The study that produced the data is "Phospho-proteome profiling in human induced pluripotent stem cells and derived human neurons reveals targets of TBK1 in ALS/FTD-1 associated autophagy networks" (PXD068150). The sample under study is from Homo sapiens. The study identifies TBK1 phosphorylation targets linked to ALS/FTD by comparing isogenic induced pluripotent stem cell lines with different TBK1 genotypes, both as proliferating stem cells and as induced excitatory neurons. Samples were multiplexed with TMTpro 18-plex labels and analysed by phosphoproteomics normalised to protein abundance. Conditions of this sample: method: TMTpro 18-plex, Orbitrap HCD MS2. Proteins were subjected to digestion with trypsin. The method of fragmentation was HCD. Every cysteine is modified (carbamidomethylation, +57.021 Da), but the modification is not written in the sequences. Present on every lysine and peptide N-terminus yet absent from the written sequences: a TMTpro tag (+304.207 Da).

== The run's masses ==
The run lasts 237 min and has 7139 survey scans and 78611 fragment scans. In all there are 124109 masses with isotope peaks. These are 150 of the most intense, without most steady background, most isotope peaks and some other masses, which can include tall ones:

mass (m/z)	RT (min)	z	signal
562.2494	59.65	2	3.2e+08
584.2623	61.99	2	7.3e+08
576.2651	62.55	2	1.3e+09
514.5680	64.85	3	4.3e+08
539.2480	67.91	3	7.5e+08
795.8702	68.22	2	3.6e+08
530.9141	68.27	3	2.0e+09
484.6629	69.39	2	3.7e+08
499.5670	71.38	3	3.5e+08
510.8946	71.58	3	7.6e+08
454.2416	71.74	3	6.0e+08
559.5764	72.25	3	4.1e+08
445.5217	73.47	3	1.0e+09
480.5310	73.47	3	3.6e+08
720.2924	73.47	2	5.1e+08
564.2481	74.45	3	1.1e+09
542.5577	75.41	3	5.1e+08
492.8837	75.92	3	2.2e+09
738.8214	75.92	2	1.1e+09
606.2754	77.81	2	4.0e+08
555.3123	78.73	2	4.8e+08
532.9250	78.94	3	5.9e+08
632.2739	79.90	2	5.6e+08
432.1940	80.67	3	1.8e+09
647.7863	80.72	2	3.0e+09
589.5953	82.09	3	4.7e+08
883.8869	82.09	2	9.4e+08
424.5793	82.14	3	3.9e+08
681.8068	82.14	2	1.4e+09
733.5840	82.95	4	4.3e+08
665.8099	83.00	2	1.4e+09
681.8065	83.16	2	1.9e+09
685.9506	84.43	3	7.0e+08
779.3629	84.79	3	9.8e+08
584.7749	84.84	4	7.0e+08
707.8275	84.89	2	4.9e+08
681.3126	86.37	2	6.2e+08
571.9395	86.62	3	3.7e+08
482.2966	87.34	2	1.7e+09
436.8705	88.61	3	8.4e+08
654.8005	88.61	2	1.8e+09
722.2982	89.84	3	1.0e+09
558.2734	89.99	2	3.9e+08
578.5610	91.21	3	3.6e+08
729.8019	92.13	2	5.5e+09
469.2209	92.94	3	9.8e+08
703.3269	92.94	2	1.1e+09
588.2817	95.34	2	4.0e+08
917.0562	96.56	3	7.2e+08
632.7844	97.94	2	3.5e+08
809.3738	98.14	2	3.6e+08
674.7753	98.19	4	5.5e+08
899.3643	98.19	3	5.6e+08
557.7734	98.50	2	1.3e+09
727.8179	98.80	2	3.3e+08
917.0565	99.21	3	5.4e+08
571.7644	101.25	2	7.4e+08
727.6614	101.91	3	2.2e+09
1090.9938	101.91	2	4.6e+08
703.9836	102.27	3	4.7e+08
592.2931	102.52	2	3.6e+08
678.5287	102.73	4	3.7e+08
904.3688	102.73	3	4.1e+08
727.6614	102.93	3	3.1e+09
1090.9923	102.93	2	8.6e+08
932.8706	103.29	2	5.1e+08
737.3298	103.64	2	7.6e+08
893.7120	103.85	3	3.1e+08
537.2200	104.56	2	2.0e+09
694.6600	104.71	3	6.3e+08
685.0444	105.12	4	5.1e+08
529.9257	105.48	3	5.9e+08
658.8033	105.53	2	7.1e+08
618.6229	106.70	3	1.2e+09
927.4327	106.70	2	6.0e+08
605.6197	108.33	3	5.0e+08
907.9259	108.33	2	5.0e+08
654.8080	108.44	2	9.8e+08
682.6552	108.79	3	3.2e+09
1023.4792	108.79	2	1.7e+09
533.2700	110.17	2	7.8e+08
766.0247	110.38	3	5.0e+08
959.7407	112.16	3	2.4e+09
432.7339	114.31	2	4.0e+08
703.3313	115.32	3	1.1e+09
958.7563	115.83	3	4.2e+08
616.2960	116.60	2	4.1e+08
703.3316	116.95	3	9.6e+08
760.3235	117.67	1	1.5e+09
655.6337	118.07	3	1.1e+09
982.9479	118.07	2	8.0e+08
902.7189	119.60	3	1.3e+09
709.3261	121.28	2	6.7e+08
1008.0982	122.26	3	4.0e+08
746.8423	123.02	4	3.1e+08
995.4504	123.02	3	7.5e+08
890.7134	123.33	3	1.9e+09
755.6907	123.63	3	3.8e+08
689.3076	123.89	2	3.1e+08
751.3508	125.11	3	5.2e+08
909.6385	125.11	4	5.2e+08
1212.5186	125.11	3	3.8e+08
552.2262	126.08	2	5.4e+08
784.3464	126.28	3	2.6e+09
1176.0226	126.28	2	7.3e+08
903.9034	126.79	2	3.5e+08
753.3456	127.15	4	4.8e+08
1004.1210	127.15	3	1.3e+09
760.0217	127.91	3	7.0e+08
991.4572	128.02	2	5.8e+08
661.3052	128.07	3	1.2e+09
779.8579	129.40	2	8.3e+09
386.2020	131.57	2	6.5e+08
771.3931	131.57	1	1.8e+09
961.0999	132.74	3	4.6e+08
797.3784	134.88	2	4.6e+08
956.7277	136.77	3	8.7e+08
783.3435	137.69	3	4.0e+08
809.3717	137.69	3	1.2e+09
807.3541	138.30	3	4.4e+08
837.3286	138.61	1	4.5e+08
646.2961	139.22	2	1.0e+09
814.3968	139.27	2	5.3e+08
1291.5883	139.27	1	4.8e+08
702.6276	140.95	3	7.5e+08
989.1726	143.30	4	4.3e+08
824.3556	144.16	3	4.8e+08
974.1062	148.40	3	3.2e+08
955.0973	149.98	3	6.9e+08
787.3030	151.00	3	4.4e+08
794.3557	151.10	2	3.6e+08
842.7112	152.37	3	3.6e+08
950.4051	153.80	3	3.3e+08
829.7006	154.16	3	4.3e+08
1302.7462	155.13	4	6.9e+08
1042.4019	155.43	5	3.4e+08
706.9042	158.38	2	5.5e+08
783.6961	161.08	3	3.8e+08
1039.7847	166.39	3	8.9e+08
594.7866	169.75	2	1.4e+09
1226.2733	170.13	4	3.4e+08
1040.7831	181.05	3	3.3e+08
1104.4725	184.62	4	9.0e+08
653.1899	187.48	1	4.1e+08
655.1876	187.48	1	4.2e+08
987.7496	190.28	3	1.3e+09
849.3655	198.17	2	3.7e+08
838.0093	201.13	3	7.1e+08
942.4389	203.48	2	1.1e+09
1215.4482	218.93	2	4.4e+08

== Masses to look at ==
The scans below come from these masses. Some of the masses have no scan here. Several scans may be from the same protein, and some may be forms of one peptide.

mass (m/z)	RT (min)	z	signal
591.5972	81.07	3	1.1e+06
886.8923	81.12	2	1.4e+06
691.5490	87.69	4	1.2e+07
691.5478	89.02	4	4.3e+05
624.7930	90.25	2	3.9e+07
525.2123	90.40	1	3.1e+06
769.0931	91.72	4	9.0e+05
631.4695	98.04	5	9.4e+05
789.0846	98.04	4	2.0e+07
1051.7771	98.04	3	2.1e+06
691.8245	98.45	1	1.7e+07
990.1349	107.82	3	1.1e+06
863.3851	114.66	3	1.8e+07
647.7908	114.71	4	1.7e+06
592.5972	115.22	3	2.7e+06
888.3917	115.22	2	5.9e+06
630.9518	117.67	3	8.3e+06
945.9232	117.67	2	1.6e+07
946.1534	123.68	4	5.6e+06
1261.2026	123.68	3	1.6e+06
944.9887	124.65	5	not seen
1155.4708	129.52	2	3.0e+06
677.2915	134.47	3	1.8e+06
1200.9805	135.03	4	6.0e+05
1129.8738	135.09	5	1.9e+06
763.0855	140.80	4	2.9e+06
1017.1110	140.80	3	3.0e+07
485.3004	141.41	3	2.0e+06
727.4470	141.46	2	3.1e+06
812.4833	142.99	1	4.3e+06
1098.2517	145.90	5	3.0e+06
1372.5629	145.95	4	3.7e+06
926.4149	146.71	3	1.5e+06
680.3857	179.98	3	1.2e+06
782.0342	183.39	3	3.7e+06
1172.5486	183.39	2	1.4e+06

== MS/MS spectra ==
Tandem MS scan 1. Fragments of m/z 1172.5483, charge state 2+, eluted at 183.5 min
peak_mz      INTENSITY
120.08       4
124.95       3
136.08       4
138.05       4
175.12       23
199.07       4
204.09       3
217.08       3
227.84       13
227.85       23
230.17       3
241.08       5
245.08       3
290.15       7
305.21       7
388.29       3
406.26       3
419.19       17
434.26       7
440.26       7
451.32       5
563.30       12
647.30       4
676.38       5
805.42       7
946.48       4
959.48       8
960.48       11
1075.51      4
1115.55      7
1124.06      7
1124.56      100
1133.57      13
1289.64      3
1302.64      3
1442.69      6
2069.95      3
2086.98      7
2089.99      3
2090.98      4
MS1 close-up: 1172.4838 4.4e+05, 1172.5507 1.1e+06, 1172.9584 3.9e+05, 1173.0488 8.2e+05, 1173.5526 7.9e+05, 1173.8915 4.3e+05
Possible peptides:
#1 EEIEAS[Phospho]NIDNVVLDEDR (0.99)
Protein: Transcription elongation factor SPT5 (SUPT5H, O00267)
Fragment annotation:
y1 175.12
y3 419.19
b2 563.30
y8 959.48
cleaved tag 305.21
b1 434.26
y2 290.15
b4 805.42
b3 676.38
y5 647.30
a1 406.26

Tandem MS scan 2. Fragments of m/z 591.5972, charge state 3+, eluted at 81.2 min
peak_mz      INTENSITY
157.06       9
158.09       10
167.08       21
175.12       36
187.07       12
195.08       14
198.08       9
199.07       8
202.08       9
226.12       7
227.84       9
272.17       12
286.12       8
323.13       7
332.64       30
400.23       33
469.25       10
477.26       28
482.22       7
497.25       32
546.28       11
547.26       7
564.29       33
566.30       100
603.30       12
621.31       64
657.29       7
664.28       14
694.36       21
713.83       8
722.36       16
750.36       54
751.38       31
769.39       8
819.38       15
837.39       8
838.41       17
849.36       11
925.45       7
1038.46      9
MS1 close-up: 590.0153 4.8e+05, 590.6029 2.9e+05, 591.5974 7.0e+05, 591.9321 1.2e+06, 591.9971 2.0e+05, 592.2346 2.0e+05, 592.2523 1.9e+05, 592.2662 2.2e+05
Possible peptides:
#1 GDSGESSGGAPS[Phospho]PQR (0.99)
Protein: Isoform 6 of Endonuclease V (ENDOV, Q8N8Q3-6)
Fragment annotation:
y5-H3PO4 566.30
b4 621.31
b5 750.36
y1 175.12
y3 400.23
b3 564.29
y8-H3PO4 751.38
y5++ 332.64
b2 477.26
y7-H3PO4 694.36
y9-H3PO4 838.41
a5 722.36
b6-H2O 819.38
y5 664.28
internal GE 187.07
b4-H2O 603.30
b3-H2O 546.28
y8 849.36
y4-H3PO4 469.25
y1-NH3 158.09
internal SGG 202.08
b9 1038.46
b6 837.39
y10-H3PO4 925.45
y14-H3PO4++ 657.29
internal PQ 226.12

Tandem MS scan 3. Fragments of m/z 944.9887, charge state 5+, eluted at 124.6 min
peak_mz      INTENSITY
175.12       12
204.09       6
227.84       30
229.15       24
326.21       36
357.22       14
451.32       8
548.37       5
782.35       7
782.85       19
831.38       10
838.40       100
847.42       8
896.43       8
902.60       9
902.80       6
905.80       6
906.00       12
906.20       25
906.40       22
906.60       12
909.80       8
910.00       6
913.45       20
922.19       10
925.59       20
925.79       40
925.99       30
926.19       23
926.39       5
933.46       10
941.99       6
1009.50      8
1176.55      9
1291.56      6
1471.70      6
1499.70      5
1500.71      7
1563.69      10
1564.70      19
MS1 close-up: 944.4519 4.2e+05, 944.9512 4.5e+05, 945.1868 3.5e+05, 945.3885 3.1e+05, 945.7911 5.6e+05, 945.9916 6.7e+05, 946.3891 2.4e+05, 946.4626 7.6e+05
Possible peptides:
#1 GPS[Phospho]QEEEDNHSDEEDRAS[Phospho]EPKS[Phospho]QDQDSEVNELSR (0.15)
#2 GPS[Phospho]QEEEDNHS[Phospho]DEEDRASEPKS[Phospho]QDQDSEVNELSR (0.15)
#3 GPS[Phospho]QEEEDNHS[Phospho]DEEDRAS[Phospho]EPKSQDQDSEVNELSR (0.05)
Protein: Zinc finger CCCH domain-containing protein 18 (ZC3H18, Q86VM9), if the peptide is right
Fragment annotation under the best match:
y3-H2O 357.22
y1 175.12
y8 933.46
y10 1176.55
y15-H3PO4++ 1009.50
y11 1291.56

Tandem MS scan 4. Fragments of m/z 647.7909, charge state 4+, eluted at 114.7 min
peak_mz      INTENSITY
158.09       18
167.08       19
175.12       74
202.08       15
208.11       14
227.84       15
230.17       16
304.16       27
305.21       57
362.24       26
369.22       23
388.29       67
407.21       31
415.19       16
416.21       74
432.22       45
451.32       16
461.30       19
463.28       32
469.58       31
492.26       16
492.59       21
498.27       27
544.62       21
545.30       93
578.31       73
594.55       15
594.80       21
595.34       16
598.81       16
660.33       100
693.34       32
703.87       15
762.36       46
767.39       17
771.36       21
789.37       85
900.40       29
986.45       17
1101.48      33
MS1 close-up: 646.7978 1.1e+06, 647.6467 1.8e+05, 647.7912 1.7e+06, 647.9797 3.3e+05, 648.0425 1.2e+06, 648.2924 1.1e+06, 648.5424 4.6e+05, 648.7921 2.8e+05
Possible peptides:
#1 GTDDS[Phospho]PKDS[Phospho]QEDLQER (0.99)
Protein: Transcription elongation factor A protein-like 5 (TCEAL5, Q5H9L2) (or a close relative)
Fragment annotation:
y5 660.33
y4 545.30
y6 789.37
y1 175.12
b3 578.31
cleaved tag 305.21
b5-H3PO4 762.36
y3 432.22
y9-H3PO4 1101.48
b4 693.34
b2 463.28
y2 304.16
b1 362.24
y6-H2O 771.36
y1-NH3 158.09
y10-H3PO4++ 767.39
y8-H3PO4 986.45
y3-NH3 415.19
b8-H3PO4++ 703.87

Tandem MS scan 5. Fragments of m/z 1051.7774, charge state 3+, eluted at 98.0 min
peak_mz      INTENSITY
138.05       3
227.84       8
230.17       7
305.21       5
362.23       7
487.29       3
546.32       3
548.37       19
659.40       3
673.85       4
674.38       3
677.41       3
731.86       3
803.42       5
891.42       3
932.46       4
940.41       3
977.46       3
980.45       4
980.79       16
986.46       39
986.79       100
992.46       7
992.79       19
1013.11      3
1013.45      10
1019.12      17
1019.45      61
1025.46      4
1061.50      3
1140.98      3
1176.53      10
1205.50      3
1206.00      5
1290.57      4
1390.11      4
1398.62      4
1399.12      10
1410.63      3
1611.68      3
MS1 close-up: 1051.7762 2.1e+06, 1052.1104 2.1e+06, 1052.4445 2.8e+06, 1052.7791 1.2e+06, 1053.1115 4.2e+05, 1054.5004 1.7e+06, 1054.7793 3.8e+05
Possible peptides:
#1 GPSQEEEDNHS[Phospho]DEEDRAS[Phospho]EPK (0.99)
Protein: Zinc finger CCCH domain-containing protein 18 (ZC3H18, Q86VM9)
Fragment annotation:
prec-H3PO4+++ M+1 1019.45
y2 548.37
prec-H3PO4+++ 1019.12
b8 1176.53
b1 362.23
cleaved tag 305.21
b5 803.42
y9-H3PO4++ 673.85
b6 932.46
b9 1290.57
y3-H2O 659.40
b7 1061.50
b12-H3PO4 1611.68
y13-H3PO4++ 940.41
b4 674.38
b3 546.32
y3 677.41
y6-H3PO4++ 487.29

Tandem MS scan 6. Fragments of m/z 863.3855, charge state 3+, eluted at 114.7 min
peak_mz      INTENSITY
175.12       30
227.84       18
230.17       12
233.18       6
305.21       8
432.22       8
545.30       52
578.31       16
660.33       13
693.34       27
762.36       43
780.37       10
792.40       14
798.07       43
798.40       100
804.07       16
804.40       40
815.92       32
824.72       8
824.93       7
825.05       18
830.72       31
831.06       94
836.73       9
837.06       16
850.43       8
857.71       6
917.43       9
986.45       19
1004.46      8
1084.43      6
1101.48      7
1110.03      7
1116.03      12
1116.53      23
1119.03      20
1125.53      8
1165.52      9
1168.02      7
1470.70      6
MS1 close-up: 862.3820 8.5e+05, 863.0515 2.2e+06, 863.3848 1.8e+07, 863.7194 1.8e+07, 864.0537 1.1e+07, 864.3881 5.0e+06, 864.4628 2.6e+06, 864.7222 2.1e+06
The same neutral mass as scan 4, at another charge and at about the same time. Recurring here: scan 4's b3, b4, y1, y3, y4 and y5.
Possible peptides:
#1 GTDDS[Phospho]PKDS[Phospho]QEDLQER (0.99)
Protein: Transcription elongation factor A protein-like 5 (TCEAL5, Q5H9L2) (or a close relative)
Fragment annotation:
y4 545.30
b5-H3PO4 762.36
y11-H3PO4++ 815.92
prec-H3PO4+++ 830.72
y1 175.12
b4 693.34
y8-H3PO4 986.45
b3 578.31
y5 660.33
y7 917.43
cleaved tag 305.21
y3 432.22
y9-H3PO4 1101.48
y8 1084.43
prec-NH3+++ 857.71

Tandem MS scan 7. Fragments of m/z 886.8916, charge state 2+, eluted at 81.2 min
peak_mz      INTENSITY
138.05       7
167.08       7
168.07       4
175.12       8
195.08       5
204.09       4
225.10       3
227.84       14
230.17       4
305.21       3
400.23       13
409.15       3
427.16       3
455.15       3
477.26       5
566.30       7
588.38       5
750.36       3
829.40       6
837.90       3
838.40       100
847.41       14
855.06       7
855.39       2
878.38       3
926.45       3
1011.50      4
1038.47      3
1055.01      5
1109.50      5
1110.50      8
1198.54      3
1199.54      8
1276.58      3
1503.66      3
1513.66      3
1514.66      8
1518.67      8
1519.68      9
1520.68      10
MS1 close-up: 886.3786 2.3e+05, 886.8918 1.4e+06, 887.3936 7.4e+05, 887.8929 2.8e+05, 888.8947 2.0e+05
Same neutral mass as scan 2, in a different charge state and at about the same time. Shared peaks include that scan's b2, b5, b9, y1 and y3.
Possible peptides:
#1 GDSGESSGGAPS[Phospho]PQR (0.99)
Protein: Isoform 6 of Endonuclease V (ENDOV, Q8N8Q3-6)
Fragment annotation:
y3 400.23
y1 175.12
y5-H3PO4 566.30
b2 477.26
b10 1109.50
prec-H3PO4++ 837.90
b9 1038.47
y13-H3PO4 1198.54
b5 750.36
cleaved tag 305.21
prec-NH3++ 878.38

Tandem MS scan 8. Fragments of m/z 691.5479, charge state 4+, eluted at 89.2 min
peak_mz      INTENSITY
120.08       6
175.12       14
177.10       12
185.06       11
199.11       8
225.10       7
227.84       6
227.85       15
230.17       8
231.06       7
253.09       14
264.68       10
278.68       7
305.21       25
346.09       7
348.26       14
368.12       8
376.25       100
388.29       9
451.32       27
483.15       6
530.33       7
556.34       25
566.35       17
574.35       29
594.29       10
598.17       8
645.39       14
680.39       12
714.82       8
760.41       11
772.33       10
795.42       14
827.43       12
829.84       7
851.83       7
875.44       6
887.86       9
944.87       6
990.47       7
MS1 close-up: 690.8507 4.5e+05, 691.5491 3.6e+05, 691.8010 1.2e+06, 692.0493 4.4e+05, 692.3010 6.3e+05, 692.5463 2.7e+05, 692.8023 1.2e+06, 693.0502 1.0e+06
Possible peptides:
#1 APTADDDDDDHDDHEDNDK (0.99)
Protein: Nucleolar protein 4-like (NOL4L, Q96MY1)
Fragment annotation:
b1 376.25
b3 574.35
y1 451.32
cleaved tag 305.21
b3-H2O 556.34
y2 566.35
a1 348.26
b4 645.39
y4 795.42
internal DH 253.09
y3 680.39
b5 760.41
y10++ 772.33
internal DDH 368.12
internal PT 199.11
y9++ 714.82
internal DD 231.06
b13++ 851.83
b7 990.47
internal DH-CO 225.10
internal DDD 346.09
y11++ 829.84
b6 875.44
y13++ 944.87
internal DDDH 483.15

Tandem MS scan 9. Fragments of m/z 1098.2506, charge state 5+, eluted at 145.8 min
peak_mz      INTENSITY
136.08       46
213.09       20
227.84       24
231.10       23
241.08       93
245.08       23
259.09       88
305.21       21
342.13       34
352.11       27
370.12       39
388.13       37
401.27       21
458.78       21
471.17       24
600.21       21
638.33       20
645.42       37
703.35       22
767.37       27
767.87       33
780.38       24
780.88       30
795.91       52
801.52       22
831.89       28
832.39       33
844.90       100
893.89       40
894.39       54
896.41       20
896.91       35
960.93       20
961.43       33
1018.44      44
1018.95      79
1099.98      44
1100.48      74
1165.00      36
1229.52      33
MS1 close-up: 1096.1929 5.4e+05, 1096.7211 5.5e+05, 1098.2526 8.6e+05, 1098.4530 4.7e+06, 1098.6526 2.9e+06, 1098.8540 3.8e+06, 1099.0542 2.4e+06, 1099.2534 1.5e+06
Possible peptides:
#1 S[Phospho]AAGS[Phospho]EKEEEPEDEEEEEEEEEYDEEEEEEDDDRPPK (0.90)
Protein: Transcription elongation factor SPT5 (SUPT5H, O00267)
Fragment annotation:
b10-H3PO4++ 844.90
y14++ M+1 1018.95
y15++ M+1 1100.48
b10++ M+1 894.39
imm. Y 136.08
y14++ 1018.44
y15++ 1099.98
b10++ 893.89
internal EEE-H2O 370.12
y3 645.42
internal EEE 388.13
y12++ M+1 896.91
internal PED 342.13
y11++ M+1 832.39
y10++ M+1 767.87
y13++ M+1 961.43
b9-H3PO4++ M+1 780.88
y11++ 831.89
y10++ 767.37
b9-H3PO4++ 780.38
internal EPED 471.17
y4 801.52
internal PEDEE 600.21
y4++ 401.27
cleaved tag 305.21
y5++ 458.78
y13++ 960.93
y8++ 638.33
y12++ 896.41

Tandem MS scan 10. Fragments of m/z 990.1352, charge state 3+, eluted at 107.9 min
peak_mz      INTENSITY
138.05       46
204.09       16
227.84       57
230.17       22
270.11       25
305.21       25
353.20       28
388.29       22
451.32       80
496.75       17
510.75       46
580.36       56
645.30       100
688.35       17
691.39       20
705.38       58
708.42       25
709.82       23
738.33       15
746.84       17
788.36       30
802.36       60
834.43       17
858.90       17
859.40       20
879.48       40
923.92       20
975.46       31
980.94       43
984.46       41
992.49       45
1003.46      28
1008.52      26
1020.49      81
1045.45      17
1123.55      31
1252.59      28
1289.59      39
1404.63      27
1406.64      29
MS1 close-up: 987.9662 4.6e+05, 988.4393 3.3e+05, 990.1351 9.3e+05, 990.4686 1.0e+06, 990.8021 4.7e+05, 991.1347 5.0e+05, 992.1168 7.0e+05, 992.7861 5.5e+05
Possible peptides:
#1 REDEGEPGDEGQLEDEGNQEK (0.99)
Protein: Transcription elongation factor A protein-like 5 (TCEAL5, Q5H9L2)
Fragment annotation:
b9++ 645.30
b6 1020.49
y1 451.32
b12++ 802.36
b3 705.38
y2 580.36
b6++ 510.75
a6 992.49
b15++ 980.94
prec-NH3+++ 984.46
y5 879.48
b9 1289.59
y7 1123.55
y8 1252.59
b3++ 353.20
b6-NH3 1003.46
y6 1008.52
y3 708.42
internal PGD 270.11
cleaved tag 305.21
b10++ 709.82
b13++ M+1 859.40
y3-NH3 691.39
b4 834.43
b16++ 1045.45
b13++ 858.90
b3-NH3 688.35
b11++ 738.33

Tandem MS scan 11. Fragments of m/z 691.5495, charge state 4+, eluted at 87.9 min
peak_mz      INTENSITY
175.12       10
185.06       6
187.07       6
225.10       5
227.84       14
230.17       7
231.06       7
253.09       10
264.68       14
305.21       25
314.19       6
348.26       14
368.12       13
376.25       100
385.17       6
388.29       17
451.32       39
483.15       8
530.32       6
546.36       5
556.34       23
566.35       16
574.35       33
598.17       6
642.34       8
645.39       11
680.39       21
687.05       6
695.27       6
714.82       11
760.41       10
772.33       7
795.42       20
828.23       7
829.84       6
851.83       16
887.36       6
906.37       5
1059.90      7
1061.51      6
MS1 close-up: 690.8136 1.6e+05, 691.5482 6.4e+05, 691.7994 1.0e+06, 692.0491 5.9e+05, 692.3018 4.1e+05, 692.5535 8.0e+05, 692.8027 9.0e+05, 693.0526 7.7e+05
The same precursor as scan 8. Recurring here: scan 8's b13++, y1, y2, y3, y4, y9++, y10++ and y11++.
Possible peptides:
#1 APTADDDDDDHDDHEDNDK (0.99)
Protein: Nucleolar protein 4-like (NOL4L, Q96MY1)
Fragment annotation:
b1 376.25
y1 451.32
b3 574.35
cleaved tag 305.21
b3-H2O 556.34
y3 680.39
y4 795.42
b13++ 851.83
y2 566.35
a1 348.26
internal DDH 368.12
b4 645.39
y9++ 714.82
b5 760.41
internal DH 253.09
internal DDDH 483.15
internal DD 231.06
y15++ 1059.90
y10++ 772.33
prec-H2O++++ 687.05
y11++ 829.84
y12++ 887.36
internal AD 187.07
b16+++ 695.27
y6 1061.51
internal PTAD 385.17
internal DH-CO 225.10
a3 546.36

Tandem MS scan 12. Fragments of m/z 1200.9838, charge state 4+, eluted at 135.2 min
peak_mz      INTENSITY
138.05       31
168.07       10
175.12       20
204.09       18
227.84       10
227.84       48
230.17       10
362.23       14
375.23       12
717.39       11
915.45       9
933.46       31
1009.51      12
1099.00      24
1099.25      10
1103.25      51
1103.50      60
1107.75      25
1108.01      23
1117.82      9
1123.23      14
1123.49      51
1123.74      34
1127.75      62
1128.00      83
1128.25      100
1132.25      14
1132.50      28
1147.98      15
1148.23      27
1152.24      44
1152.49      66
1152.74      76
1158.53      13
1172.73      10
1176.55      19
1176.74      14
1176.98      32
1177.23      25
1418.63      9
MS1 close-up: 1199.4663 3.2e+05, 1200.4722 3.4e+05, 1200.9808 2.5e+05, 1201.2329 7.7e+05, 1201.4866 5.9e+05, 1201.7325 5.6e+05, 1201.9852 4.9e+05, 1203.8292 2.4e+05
Possible peptides:
#1 GPS[Phospho]QEEEDNHS[Phospho]DEEDRAS[Phospho]EPKS[Phospho]QDQDSEVNELSR (0.55)
Protein: Zinc finger CCCH domain-containing protein 18 (ZC3H18, Q86VM9), if the peptide is right
Fragment annotation:
y8 933.46
y1 175.12
y10 1176.55
b1 362.23
b8-H3PO4 1158.53
y3 375.23
y15-H3PO4++ 1009.51
y6 717.39
y8-H2O 915.45

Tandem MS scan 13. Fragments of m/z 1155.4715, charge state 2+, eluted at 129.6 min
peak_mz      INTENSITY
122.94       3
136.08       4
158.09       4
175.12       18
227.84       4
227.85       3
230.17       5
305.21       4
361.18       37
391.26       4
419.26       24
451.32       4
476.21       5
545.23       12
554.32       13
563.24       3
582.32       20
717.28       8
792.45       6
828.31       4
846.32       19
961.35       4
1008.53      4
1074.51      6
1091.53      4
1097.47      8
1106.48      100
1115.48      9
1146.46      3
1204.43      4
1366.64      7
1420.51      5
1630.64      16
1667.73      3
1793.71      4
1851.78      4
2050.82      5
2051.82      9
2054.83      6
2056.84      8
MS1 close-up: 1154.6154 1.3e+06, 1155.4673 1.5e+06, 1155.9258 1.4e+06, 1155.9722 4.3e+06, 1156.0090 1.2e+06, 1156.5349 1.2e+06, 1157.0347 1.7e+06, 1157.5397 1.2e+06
Possible peptides:
#1 NYPLSENEDEGDS[Phospho]DGER (0.99)
Protein: U3 small nucleolar RNA-associated protein 14 homolog C (UTP14C, Q5TAP6)
Fragment annotation:
prec-H3PO4++ 1106.48
y3 361.18
b1 419.26
b2 582.32
y8-H3PO4 846.32
y1 175.12
y15-H3PO4 1630.64
a2 554.32
y5-H3PO4 545.23
y7-H3PO4 717.28
b9 1366.64
b4 792.45
y13-H3PO4 1420.51
y4 476.21
y1-NH3 158.09
cleaved tag 305.21
a1 391.26
y11-H3PO4 1204.43
b6 1008.53
b14-H3PO4 1851.78
y16-H3PO4 1793.71
y9-H3PO4 961.35
imm. Y 136.08
b12 1667.73
prec-H2O++ 1146.46

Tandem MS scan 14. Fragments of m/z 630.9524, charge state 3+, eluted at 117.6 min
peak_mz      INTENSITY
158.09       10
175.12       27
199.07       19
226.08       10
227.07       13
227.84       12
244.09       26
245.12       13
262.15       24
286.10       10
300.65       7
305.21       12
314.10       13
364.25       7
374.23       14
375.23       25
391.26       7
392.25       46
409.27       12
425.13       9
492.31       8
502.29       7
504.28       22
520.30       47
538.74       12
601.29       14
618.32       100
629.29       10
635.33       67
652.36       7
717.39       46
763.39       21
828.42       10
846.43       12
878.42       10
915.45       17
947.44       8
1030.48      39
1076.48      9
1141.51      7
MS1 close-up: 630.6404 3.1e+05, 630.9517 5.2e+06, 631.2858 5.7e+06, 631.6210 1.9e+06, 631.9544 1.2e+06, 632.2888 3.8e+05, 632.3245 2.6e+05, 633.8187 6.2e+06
Possible peptides:
#1 SQDQDS[Phospho]EVNELSR (0.99)
Protein: Zinc finger CCCH domain-containing protein 18 (ZC3H18, Q86VM9)
Fragment annotation:
y5 618.32
b3 635.33
b2 520.30
y6 717.39
b1 392.25
y9-H3PO4 1030.48
y1 175.12
internal QD 244.09
y3 375.23
y2 262.15
y4 504.28
b4 763.39
y8-H3PO4 915.45
y5-NH3 601.29
y2-NH3 245.12
y7 846.43
cleaved tag 305.21
y7-H2O 828.42
b5 878.42
y1-NH3 158.09
b7-H3PO4 1076.48
a2 492.31
b6-H3PO4 947.44
b2-H2O 502.29
a1 364.25

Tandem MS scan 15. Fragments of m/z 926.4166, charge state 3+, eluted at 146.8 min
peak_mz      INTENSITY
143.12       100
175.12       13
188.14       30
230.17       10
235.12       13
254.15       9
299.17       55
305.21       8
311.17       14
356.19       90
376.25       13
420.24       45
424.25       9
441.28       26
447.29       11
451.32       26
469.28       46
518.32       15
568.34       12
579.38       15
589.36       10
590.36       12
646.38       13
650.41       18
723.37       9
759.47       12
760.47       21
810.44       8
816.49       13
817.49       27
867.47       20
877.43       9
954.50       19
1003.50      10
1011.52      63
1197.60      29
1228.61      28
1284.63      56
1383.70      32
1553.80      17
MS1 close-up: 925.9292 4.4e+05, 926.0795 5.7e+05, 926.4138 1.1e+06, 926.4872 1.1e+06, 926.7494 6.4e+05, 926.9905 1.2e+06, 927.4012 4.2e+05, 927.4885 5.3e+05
Possible peptides:
#1 DPHS[Phospho]PEDEEQPQGLSDDDILR via the M+1 peak (0.80)
Protein: Zinc finger CCCH domain-containing protein 18 (ZC3H18, Q86VM9), if the peptide is right
Fragment annotation:
b1 420.24
y11 1228.61
y1 175.12
y9 1003.50
b4-H3PO4 723.37
cleaved tag 305.21

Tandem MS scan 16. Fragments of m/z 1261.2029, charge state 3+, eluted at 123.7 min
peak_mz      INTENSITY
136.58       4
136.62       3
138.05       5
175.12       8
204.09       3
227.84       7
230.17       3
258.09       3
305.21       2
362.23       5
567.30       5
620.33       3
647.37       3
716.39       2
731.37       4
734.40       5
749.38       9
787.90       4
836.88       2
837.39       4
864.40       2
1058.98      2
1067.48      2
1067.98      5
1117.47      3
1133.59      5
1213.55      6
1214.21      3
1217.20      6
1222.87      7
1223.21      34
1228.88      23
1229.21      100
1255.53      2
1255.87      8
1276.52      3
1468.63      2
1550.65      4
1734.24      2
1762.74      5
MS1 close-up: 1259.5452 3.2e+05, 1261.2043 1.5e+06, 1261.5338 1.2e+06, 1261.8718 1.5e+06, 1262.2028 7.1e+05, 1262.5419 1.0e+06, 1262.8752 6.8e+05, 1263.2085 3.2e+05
Possible peptides:
#1 GPTSSPCEEEGDEGEEDRTS[Phospho]DLRDEASSVTR (0.50)
#2 GPTSSPCEEEGDEGEEDRT[Phospho]SDLRDEASSVTR (0.40)
Protein: Zinc finger CCCH domain-containing protein 18 (ZC3H18, Q86VM9)
Fragment annotation under the best match:
y7 749.38
y1 175.12
prec-NH3+++ M+1 1255.87
y19-H3PO4++ M+1 1067.98
b1 362.23
y10++ 567.30
b5 734.40
y10 1133.59
b12 1550.65
y14++ M+1 837.39
y7-H2O 731.37
y14-H3PO4++ 787.90
y6 620.33
b4 647.37
y8 864.40
y19-H3PO4++ 1067.48
prec-NH3+++ 1255.53
y14++ 836.88
cleaved tag 305.21
b5-H2O 716.39

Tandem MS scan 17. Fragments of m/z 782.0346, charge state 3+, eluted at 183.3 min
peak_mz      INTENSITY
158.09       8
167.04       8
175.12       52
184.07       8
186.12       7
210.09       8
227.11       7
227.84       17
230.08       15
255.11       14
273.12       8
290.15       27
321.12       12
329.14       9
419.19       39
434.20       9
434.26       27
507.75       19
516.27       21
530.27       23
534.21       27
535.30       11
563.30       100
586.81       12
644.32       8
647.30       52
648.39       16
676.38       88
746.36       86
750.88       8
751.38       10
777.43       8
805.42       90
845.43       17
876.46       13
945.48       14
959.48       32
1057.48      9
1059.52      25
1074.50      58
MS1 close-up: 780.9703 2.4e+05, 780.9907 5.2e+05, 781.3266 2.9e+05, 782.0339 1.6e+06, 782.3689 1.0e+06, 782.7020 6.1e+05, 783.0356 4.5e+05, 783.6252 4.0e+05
Same neutral mass as scan 1, at another charge and at about the same time. The peaks in common include that scan's b2, b3, b4, y1, y2, y3, y5 and y8.
Possible peptides:
#1 EEIEAS[Phospho]NIDNVVLDEDR (0.99)
Protein: Transcription elongation factor SPT5 (SUPT5H, O00267)
Fragment annotation:
b2 563.30
b4 805.42
b3 676.38
y6 746.36
y9 1074.50
y1 175.12
y5 647.30
y3 419.19
y8 959.48
y4 534.21
b1 434.26
y2 290.15
b7-H3PO4 1059.52
y7 845.43
a3 648.39
internal DN 230.08
b6-H3PO4 945.48
b5 876.46
a2 535.30
y9-NH3 1057.48
internal DNV 329.14
y1-NH3 158.09
y2-NH3 273.12
a4 777.43

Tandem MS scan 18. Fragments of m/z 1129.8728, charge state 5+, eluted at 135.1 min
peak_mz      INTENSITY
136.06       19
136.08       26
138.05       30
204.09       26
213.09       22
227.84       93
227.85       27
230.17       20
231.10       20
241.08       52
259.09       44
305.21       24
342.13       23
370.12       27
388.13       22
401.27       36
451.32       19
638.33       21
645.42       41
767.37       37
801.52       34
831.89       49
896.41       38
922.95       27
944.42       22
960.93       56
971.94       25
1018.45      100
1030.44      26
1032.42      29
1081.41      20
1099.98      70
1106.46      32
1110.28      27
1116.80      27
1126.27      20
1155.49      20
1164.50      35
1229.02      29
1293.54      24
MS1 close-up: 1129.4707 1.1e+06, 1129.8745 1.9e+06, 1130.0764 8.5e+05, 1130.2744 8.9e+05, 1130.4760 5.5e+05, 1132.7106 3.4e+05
Possible peptides:
#1 RS[Phospho]AAGS[Phospho]EKEEEPEDEEEEEEEEEYDEEEEEEDDDRPPK via the M+2 peak (0.90)
Protein: Transcription elongation factor SPT5 (SUPT5H, O00267)
Fragment annotation:
y14++ 1018.45
y15++ 1099.98
y13++ 960.93
internal EE-H2O 241.08
y11++ 831.89
internal EE 259.09
y3 645.42
y12++ 896.41
y10++ 767.37
y4++ 401.27
y16++ 1164.50
y4 801.52
y17++ 1229.02
internal EEE-H2O 370.12
b11-H3PO4++ 922.95
imm. Y 136.08
b11++ 971.94
y18++ 1293.54
cleaved tag 305.21
internal PED 342.13
internal EEE 388.13
y8++ 638.33
y16-H2O++ 1155.49
internal EE-CO 231.10
y1 451.32

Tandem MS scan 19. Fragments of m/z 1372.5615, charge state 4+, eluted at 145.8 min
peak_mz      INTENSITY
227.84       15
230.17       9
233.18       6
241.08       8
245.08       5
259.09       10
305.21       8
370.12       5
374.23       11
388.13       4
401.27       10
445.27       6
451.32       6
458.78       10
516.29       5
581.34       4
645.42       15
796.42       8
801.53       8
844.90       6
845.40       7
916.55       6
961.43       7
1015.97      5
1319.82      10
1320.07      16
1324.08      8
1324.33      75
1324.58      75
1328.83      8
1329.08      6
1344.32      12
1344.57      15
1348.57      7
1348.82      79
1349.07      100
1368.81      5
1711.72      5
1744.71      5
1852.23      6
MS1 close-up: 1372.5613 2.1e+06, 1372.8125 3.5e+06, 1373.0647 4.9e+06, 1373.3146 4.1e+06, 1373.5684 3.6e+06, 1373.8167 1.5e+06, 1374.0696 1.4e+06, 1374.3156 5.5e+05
Same neutral mass as scan 9, at another charge and at about the same time. The peaks in common include scan 9's y3, y4, y4++ and y5++.
Possible peptides:
#1 S[Phospho]AAGS[Phospho]EKEEEPEDEEEEEEEEEYDEEEEEEDDDRPPK (0.55)
Protein: Transcription elongation factor SPT5 (SUPT5H, O00267), if the peptide is right
Fragment annotation:
y19-H2O++ 1349.07
y3 645.42
y4++ 401.27
y5++ 458.78
y4 801.53
cleaved tag 305.21
b10-H3PO4++ M+1 845.40
b2-H3PO4 445.27
y1 451.32
b10-H3PO4++ 844.90
y5 916.55
y6++ 516.29
internal EEE-H2O 370.12
internal EEE 388.13

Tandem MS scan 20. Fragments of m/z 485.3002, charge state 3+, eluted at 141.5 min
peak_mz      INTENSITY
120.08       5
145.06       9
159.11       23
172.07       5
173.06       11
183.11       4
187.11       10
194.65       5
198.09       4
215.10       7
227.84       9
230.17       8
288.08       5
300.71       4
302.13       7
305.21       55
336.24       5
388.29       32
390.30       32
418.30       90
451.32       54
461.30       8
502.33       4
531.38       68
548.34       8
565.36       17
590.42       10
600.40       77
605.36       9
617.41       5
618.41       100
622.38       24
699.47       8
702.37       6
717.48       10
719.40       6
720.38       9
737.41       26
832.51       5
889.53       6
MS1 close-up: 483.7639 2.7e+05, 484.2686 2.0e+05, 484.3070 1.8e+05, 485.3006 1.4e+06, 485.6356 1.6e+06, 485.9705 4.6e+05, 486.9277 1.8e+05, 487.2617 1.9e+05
Possible peptides:
#1 ILSVDGNK (0.99)
Protein: Transcription elongation factor SPT5 (SUPT5H, O00267)
Fragment annotation:
b3 618.41
b1 418.30
b3-H2O 600.40
b2 531.38
cleaved tag 305.21
y1 451.32
a1 390.30
y4 737.41
y3 622.38
internal SV-CO 159.11
y2 565.36
internal DG 173.06
a3 590.42
b4 717.48
internal SV 187.11
internal DG-CO 145.06
y3-NH3 605.36
y4-NH3 720.38
y2-NH3 548.34
b4-H2O 699.47
internal VD 215.10
internal SVD 302.13
y4-H2O 719.40
b6 889.53
internal GN 172.07
b5 832.51

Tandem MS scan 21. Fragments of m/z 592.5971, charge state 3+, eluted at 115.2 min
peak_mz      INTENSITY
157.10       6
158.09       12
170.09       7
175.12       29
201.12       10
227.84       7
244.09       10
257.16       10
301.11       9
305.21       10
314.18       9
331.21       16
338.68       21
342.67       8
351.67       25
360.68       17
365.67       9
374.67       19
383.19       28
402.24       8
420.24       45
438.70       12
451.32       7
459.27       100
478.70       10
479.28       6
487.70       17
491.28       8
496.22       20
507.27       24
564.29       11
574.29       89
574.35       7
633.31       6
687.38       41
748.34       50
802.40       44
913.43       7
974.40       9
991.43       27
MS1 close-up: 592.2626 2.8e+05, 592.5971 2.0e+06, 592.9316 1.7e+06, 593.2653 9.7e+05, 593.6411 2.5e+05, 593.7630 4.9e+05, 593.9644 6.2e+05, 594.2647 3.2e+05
Possible peptides:
#1 DSGS[Phospho]DQDLDGAGVR (0.99)
Protein: Zinc finger CCCH domain-containing protein 18 (ZC3H18, Q86VM9)
Fragment annotation:
y5 459.27
y6 574.29
b5-H3PO4 748.34
b1 420.24
y8 802.40
y7 687.38
y1 175.12
b7-H3PO4 991.43
b2 507.27
y3 331.21
y1-NH3 158.09
b3 564.29
y2-NH3 257.16
cleaved tag 305.21
internal DQ 244.09
y3-NH3 314.18
internal DGAG 301.11
y4 402.24
y9-NH3 913.43
internal GV 157.10
a2 479.28
b4-H3PO4 633.31

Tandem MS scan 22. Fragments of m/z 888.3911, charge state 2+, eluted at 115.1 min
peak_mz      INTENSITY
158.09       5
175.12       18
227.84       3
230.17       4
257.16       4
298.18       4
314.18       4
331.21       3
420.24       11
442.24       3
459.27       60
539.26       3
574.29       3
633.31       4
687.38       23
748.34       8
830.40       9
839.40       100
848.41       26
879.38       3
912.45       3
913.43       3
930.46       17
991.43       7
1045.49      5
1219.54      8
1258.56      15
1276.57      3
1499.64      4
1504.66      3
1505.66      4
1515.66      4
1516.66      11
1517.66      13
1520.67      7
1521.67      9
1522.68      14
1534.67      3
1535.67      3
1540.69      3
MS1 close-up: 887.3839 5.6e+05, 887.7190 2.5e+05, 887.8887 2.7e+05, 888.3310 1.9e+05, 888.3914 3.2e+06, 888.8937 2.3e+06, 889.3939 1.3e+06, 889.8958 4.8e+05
The same neutral mass as scan 21, in a different charge state and at about the same time. The peaks in common include scan 21's b1, y1, y3, y5, y6 and y7.
Possible peptides:
#1 DSGS[Phospho]DQDLDGAGVR (0.70)
#2 DS[Phospho]GSDQDLDGAGVR (0.25)
Protein: Zinc finger CCCH domain-containing protein 18 (ZC3H18, Q86VM9)
Fragment annotation under the best match:
prec-H3PO4++ 839.40
y5 459.27
y7 687.38
y1 175.12
y9 930.46
y13-H3PO4 1258.56
b1 420.24
b9-H3PO4 1219.54
b5-H3PO4 748.34
b7-H3PO4 991.43
y1-NH3 158.09
y10 1045.49
y2-NH3 257.16
b4-H3PO4 633.31
y3-NH3 314.18
b10-H3PO4 1276.57
y6 574.29
y9-H2O 912.45
y5-NH3 442.24
y9-NH3 913.43
prec-H2O++ 879.38
y3 331.21

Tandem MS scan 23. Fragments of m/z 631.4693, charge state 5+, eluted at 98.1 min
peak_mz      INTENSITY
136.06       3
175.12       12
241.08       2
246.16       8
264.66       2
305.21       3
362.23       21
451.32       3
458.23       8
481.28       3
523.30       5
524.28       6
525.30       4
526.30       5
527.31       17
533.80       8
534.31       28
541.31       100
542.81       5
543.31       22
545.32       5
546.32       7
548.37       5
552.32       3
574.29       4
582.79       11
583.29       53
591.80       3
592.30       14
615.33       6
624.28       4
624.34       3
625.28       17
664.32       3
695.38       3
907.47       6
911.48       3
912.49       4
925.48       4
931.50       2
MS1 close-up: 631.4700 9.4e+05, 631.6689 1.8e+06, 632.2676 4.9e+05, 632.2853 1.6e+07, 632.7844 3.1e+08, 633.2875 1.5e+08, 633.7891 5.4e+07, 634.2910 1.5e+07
The same neutral mass as scan 5, at another charge and at about the same time. The peaks in common include that scan's b1, b3 and y2.
Possible peptides:
#1 GPSQEEEDNHS[Phospho]DEEDRAS[Phospho]EPK (0.70)
#2 GPS[Phospho]QEEEDNHS[Phospho]DEEDRASEPK (0.10)
#3 GPS[Phospho]QEEEDNHSDEEDRAS[Phospho]EPK (0.05)
Protein: Zinc finger CCCH domain-containing protein 18 (ZC3H18, Q86VM9)
Fragment annotation under the best match:
b1 362.23
b3 546.32
y2 548.37
cleaved tag 305.21
y1 451.32

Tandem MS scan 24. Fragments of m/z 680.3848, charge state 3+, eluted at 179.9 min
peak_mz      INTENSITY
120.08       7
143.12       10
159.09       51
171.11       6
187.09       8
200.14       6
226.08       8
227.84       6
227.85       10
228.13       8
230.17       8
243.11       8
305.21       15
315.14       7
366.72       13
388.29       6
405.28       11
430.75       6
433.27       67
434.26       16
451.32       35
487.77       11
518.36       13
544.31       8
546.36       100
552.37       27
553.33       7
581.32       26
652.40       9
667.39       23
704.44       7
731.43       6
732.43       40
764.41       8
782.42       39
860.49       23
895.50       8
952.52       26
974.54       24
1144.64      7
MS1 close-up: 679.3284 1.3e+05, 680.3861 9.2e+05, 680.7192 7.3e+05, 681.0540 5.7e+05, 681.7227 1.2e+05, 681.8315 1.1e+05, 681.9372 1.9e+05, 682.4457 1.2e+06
Possible peptides:
#1 QIWQNLGLDDTK (0.99)
Protein: Alanine--tRNA ligase, cytoplasmic (AARS1, P49588)
Fragment annotation:
b2 546.36
b1 433.27
imm. W 159.09
b3 732.43
y4 782.42
y1 451.32
y2 552.37
y8-H2O++ 581.32
y6 952.52
b5 974.54
y3 667.39
b4 860.49
cleaved tag 305.21
a2 518.36
a1 405.28
internal LG-CO 143.12
internal NL 228.13
y4-H2O 764.41
y5 895.50
internal QN 243.11
a3 704.44
internal WQ 315.14
b7 1144.64
internal NL-CO 200.14
internal LG 171.11

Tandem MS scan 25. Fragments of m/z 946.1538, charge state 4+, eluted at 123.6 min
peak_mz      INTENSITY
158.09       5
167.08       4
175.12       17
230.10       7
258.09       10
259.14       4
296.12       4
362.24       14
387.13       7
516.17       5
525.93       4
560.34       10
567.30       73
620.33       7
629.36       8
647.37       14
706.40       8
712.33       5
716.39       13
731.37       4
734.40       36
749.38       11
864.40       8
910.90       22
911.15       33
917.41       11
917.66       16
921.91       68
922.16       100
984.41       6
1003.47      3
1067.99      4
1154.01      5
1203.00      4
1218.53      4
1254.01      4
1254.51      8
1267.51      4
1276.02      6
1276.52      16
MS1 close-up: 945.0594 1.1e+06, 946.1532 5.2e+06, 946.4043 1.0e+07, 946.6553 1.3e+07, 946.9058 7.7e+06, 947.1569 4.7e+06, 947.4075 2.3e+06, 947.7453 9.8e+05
Possible peptides:
#1 GPTSSPCEEEGDEGEEDRT[Phospho]SDLRDEASSVTR (0.40)
#2 GPTSSPCEEEGDEGEEDRTS[Phospho]DLRDEASSVTR (0.35)
#3 GPTSS[Phospho]PCEEEGDEGEEDRTSDLRDEASSVTR (0.10)
Protein: Zinc finger CCCH domain-containing protein 18 (ZC3H18, Q86VM9)
Fragment annotation under the best match:
y10++ 567.30
b5 734.40
y1 175.12
b21-H3PO4++ M+1 1276.52
b1 362.24
b4 647.37
b5-H2O 716.39
y7 749.38
b3 560.34
internal PC 258.09
b4-H2O 629.36
y8 864.40
a5 706.40
internal PCE 387.13
y6 620.33
internal PC-CO 230.10
b21-H3PO4++ 1276.02
y1-NH3 158.09
internal PCEE 516.17
y2-NH3 259.14
y7-H2O 731.37

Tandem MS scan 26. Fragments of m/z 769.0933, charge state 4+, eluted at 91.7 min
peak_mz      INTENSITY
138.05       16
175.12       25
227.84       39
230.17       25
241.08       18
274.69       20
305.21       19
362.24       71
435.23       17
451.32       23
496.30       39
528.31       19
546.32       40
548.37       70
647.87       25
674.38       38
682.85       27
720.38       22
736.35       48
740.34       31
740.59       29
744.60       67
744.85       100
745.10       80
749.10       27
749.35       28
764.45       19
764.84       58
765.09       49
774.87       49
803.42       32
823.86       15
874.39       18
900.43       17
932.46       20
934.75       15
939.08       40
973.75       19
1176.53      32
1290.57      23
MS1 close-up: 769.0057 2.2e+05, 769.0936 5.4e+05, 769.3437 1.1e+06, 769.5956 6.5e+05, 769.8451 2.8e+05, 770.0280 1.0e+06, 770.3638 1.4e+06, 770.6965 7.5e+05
Against scan 5, this peptide measures about 79.97 Da lighter. Recurring here: that scan's b1, b3, b4, b5, b6, b8, b9 and y2.
Possible peptides:
#1 GPSQEEEDNHS[Phospho]DEEDRASEPK (0.99)
Protein: Zinc finger CCCH domain-containing protein 18 (ZC3H18, Q86VM9)
Fragment annotation:
prec-H3PO4++++ M+1 744.85
prec-H3PO4++++ M+2 745.10
b1 362.24
y2 548.37
prec-H3PO4++++ 744.60
prec-NH3++++ 764.84
y11-H3PO4++ 774.87
prec-NH3++++ M+1 765.09
b3 546.32
y6++ 496.30
b4 674.38
b8 1176.53
b5 803.42
y9++ 682.85
y1 451.32
b9 1290.57
b6 932.46
y2++ 274.69
y4 764.45
cleaved tag 305.21
b3-H2O 528.31
y13-H3PO4++ 900.43
y11++ 823.86

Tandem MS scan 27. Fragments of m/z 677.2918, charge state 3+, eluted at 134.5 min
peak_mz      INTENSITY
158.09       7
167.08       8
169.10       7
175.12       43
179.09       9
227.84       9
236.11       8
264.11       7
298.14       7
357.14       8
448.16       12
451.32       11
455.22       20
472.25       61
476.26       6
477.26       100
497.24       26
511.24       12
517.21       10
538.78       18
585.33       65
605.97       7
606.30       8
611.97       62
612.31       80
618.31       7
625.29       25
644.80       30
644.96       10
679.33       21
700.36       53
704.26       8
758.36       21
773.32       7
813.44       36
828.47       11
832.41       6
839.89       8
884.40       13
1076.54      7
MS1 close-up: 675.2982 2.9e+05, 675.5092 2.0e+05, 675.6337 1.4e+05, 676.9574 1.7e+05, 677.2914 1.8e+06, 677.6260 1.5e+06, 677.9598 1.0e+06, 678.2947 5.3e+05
Possible peptides:
#1 GDPS[Phospho]DGS[Phospho]HLDIPAER (0.99)
Protein: Storkhead-box protein 2 (STOX2, Q9P2F5)
Fragment annotation:
b2 477.26
y5 585.33
y4 472.25
y6 700.36
y1 175.12
y7 813.44
b5-H3PO4 758.36
y4-NH3 455.22
y10-H3PO4++ 538.78
internal PAE 298.14
internal PA 169.10
y10-H3PO4 1076.54
y1-NH3 158.09

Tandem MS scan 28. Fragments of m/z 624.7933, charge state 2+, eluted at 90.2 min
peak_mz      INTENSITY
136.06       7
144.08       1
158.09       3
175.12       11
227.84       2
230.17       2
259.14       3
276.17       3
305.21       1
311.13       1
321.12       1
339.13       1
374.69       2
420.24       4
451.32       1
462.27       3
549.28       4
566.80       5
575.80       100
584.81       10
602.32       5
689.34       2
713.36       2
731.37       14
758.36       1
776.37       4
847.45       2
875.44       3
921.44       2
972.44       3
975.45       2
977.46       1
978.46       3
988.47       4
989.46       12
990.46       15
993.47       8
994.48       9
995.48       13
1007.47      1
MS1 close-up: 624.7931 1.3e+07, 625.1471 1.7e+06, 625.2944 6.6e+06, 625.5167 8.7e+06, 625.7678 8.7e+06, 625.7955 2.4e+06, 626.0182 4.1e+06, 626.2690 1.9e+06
Possible peptides:
#1 DEAS[Phospho]SVTR (0.95)
Protein: Zinc finger CCCH domain-containing protein 18 (ZC3H18, Q86VM9)
Fragment annotation:
prec-H3PO4++ 575.80
y7-H3PO4 731.37
y1 175.12
y6-H3PO4 602.32
b1 420.24
b5-H3PO4 776.37
b2 549.28
y2-NH3 259.14
y1-NH3 158.09
y4 462.27
y2 276.17
b6-H3PO4 875.44
b4-H3PO4 689.34
cleaved tag 305.21

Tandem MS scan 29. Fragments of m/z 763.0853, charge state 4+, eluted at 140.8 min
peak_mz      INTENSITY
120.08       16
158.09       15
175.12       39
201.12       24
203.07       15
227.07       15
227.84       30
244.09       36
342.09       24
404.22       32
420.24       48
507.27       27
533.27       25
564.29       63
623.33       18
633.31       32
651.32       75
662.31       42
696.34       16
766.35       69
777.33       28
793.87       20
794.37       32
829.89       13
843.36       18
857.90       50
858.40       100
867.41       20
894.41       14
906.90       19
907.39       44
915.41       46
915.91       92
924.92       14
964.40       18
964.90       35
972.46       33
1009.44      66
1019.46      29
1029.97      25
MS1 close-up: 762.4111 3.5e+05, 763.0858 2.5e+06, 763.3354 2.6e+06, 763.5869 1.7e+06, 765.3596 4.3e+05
Relative to scan 21, the neutral mass is about 1273.54 Da heavier. Recurring here: that scan's b1, b2, b3 and y1.
Possible peptides:
#1 DSGSDQDLDGAGVRAS[Phospho]DLEDEESAAR (0.99)
Protein: Zinc finger CCCH domain-containing protein 18 (ZC3H18, Q86VM9)
Fragment annotation:
y17-H3PO4++ M+1 858.40
y18-H3PO4++ M+1 915.91
b4 651.32
b5 766.35
b7 1009.44
b3 564.29
y17-H3PO4++ 857.90
b1 420.24
y18-H3PO4++ 915.41
y6 662.31
y1 175.12
internal DQ 244.09
y18++ M+1 964.90
y15-H3PO4++ M+1 794.37
b4-H2O 633.31
y4 404.22
y9 1019.46
y7 777.33
b2 507.27
y5 533.27
y15-H3PO4++ 793.87
y17++ 906.90
a4 623.33
y18++ 964.40
y1-NH3 158.09
internal SD 203.07
b6 894.41

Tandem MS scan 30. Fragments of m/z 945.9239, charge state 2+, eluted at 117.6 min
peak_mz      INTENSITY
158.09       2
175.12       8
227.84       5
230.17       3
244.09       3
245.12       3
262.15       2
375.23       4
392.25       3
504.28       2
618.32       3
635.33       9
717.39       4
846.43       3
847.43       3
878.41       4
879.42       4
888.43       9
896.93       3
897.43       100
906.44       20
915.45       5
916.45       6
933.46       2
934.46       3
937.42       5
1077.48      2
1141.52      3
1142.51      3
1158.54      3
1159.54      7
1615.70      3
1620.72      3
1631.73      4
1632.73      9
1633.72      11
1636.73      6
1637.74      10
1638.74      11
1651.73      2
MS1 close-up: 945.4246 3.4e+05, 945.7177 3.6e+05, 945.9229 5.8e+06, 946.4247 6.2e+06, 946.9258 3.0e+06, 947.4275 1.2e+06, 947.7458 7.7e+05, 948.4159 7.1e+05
Same neutral mass as scan 14, at another charge and at about the same time. Recurring here: scan 14's b5, y1, y2, y3, y4, y5, y6 and y7.
Possible peptides:
#1 SQDQDS[Phospho]EVNELSR (0.99)
Protein: Zinc finger CCCH domain-containing protein 18 (ZC3H18, Q86VM9)
Fragment annotation:
b3 635.33
y1 175.12
y8-H3PO4 915.45
y6 717.39
y3 375.23
b5 M+1 879.42
b5 878.41
prec-H3PO4++ 896.93
y5 618.32
b1 392.25
y10-H3PO4 1158.54
y2-NH3 245.12
y7 846.43
y2 262.15
y4 504.28
y1-NH3 158.09

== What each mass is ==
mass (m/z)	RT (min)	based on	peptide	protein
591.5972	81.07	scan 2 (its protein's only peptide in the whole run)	GDSGESSGGAPS[Phospho]PQR	ENDOV (rests on one peptide)
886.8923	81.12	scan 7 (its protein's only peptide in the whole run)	GDSGESSGGAPS[Phospho]PQR	ENDOV (rests on one peptide)
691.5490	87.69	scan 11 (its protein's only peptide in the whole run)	APTADDDDDDHDDHEDNDK	NOL4L (rests on one peptide)
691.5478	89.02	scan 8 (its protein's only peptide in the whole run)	APTADDDDDDHDDHEDNDK	NOL4L (rests on one peptide)
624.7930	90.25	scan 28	DEAS[Phospho]SVTR	ZC3H18
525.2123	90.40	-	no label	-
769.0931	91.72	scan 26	GPSQEEEDNHS[Phospho]DEEDRASEPK	ZC3H18
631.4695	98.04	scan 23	GPSQEEEDNHS[Phospho]DEEDRAS[Phospho]EPK (site uncertain)	ZC3H18
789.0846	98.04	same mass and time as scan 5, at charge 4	GPSQEEEDNHS[Phospho]DEEDRAS[Phospho]EPK	ZC3H18
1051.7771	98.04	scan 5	GPSQEEEDNHS[Phospho]DEEDRAS[Phospho]EPK	ZC3H18
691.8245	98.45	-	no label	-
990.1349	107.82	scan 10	REDEGEPGDEGQLEDEGNQEK	TCEAL5
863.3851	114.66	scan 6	GTDDS[Phospho]PKDS[Phospho]QEDLQER	TCEAL5 (or a close relative)
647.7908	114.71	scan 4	GTDDS[Phospho]PKDS[Phospho]QEDLQER	TCEAL5 (or a close relative)
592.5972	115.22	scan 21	DSGS[Phospho]DQDLDGAGVR	ZC3H18
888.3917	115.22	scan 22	DSGS[Phospho]DQDLDGAGVR (site uncertain)	ZC3H18
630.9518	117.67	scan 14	SQDQDS[Phospho]EVNELSR	ZC3H18
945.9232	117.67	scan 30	SQDQDS[Phospho]EVNELSR	ZC3H18
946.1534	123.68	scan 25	GPTSSPCEEEGDEGEEDRT[Phospho]SDLRDEASSVTR (site uncertain)	ZC3H18
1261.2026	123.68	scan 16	GPTSSPCEEEGDEGEEDRTS[Phospho]DLRDEASSVTR (site uncertain)	ZC3H18
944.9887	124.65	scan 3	GPS[Phospho]QEEEDNHSDEEDRAS[Phospho]EPKS[Phospho]QDQDSEVNELSR (only a guess)	ZC3H18, if the peptide is right
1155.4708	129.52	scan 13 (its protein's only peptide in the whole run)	NYPLSENEDEGDS[Phospho]DGER	UTP14C (rests on one peptide)
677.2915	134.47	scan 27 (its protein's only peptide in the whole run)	GDPS[Phospho]DGS[Phospho]HLDIPAER	STOX2 (rests on one peptide)
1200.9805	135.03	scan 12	GPS[Phospho]QEEEDNHS[Phospho]DEEDRAS[Phospho]EPKS[Phospho]QDQDSEVNELSR (uncertain)	ZC3H18, if the peptide is right
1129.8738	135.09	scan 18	RS[Phospho]AAGS[Phospho]EKEEEPEDEEEEEEEEEYDEEEEEEDDDRPPK via the M+2 peak	SUPT5H
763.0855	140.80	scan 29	DSGSDQDLDGAGVRAS[Phospho]DLEDEESAAR	ZC3H18
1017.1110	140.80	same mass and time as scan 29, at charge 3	DSGSDQDLDGAGVRAS[Phospho]DLEDEESAAR	ZC3H18
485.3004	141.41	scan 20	ILSVDGNK	SUPT5H
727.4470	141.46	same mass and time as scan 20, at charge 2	ILSVDGNK	SUPT5H
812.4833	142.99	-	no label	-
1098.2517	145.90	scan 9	S[Phospho]AAGS[Phospho]EKEEEPEDEEEEEEEEEYDEEEEEEDDDRPPK	SUPT5H
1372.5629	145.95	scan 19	S[Phospho]AAGS[Phospho]EKEEEPEDEEEEEEEEEYDEEEEEEDDDRPPK (uncertain)	SUPT5H, if the peptide is right
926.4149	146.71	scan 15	DPHS[Phospho]PEDEEQPQGLSDDDILR via the M+1 peak (uncertain)	ZC3H18, if the peptide is right
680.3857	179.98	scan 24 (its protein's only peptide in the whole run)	QIWQNLGLDDTK	AARS1 (rests on one peptide)
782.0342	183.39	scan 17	EEIEAS[Phospho]NIDNVVLDEDR	SUPT5H
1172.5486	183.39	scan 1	EEIEAS[Phospho]NIDNVVLDEDR	SUPT5H

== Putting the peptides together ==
- Scans 1, 9, 17, 18 and 20: 4 peptides of Transcription elongation factor SPT5 (SUPT5H, O00267). These scans cover residues 31-68, 103-119 and 440-447 of its 1087 residues. Scan 19 may belong here too.
- Scans 4, 6 and 10: 2 peptides of Transcription elongation factor A protein-like 5 (TCEAL5, Q5H9L2). These scans cover residues 54-74 and 123-138 of its 206 residues. 1 of the peptides could also come from a close relative.
- Scans 5, 14, 16, 21, 22, 23, 25, 26, 28, 29 and 30: 6 peptides of Zinc finger CCCH domain-containing protein 18 (ZC3H18, Q86VM9). These scans cover residues 31-121 of its 953 residues. Scans 3, 12 and 15 may belong here too.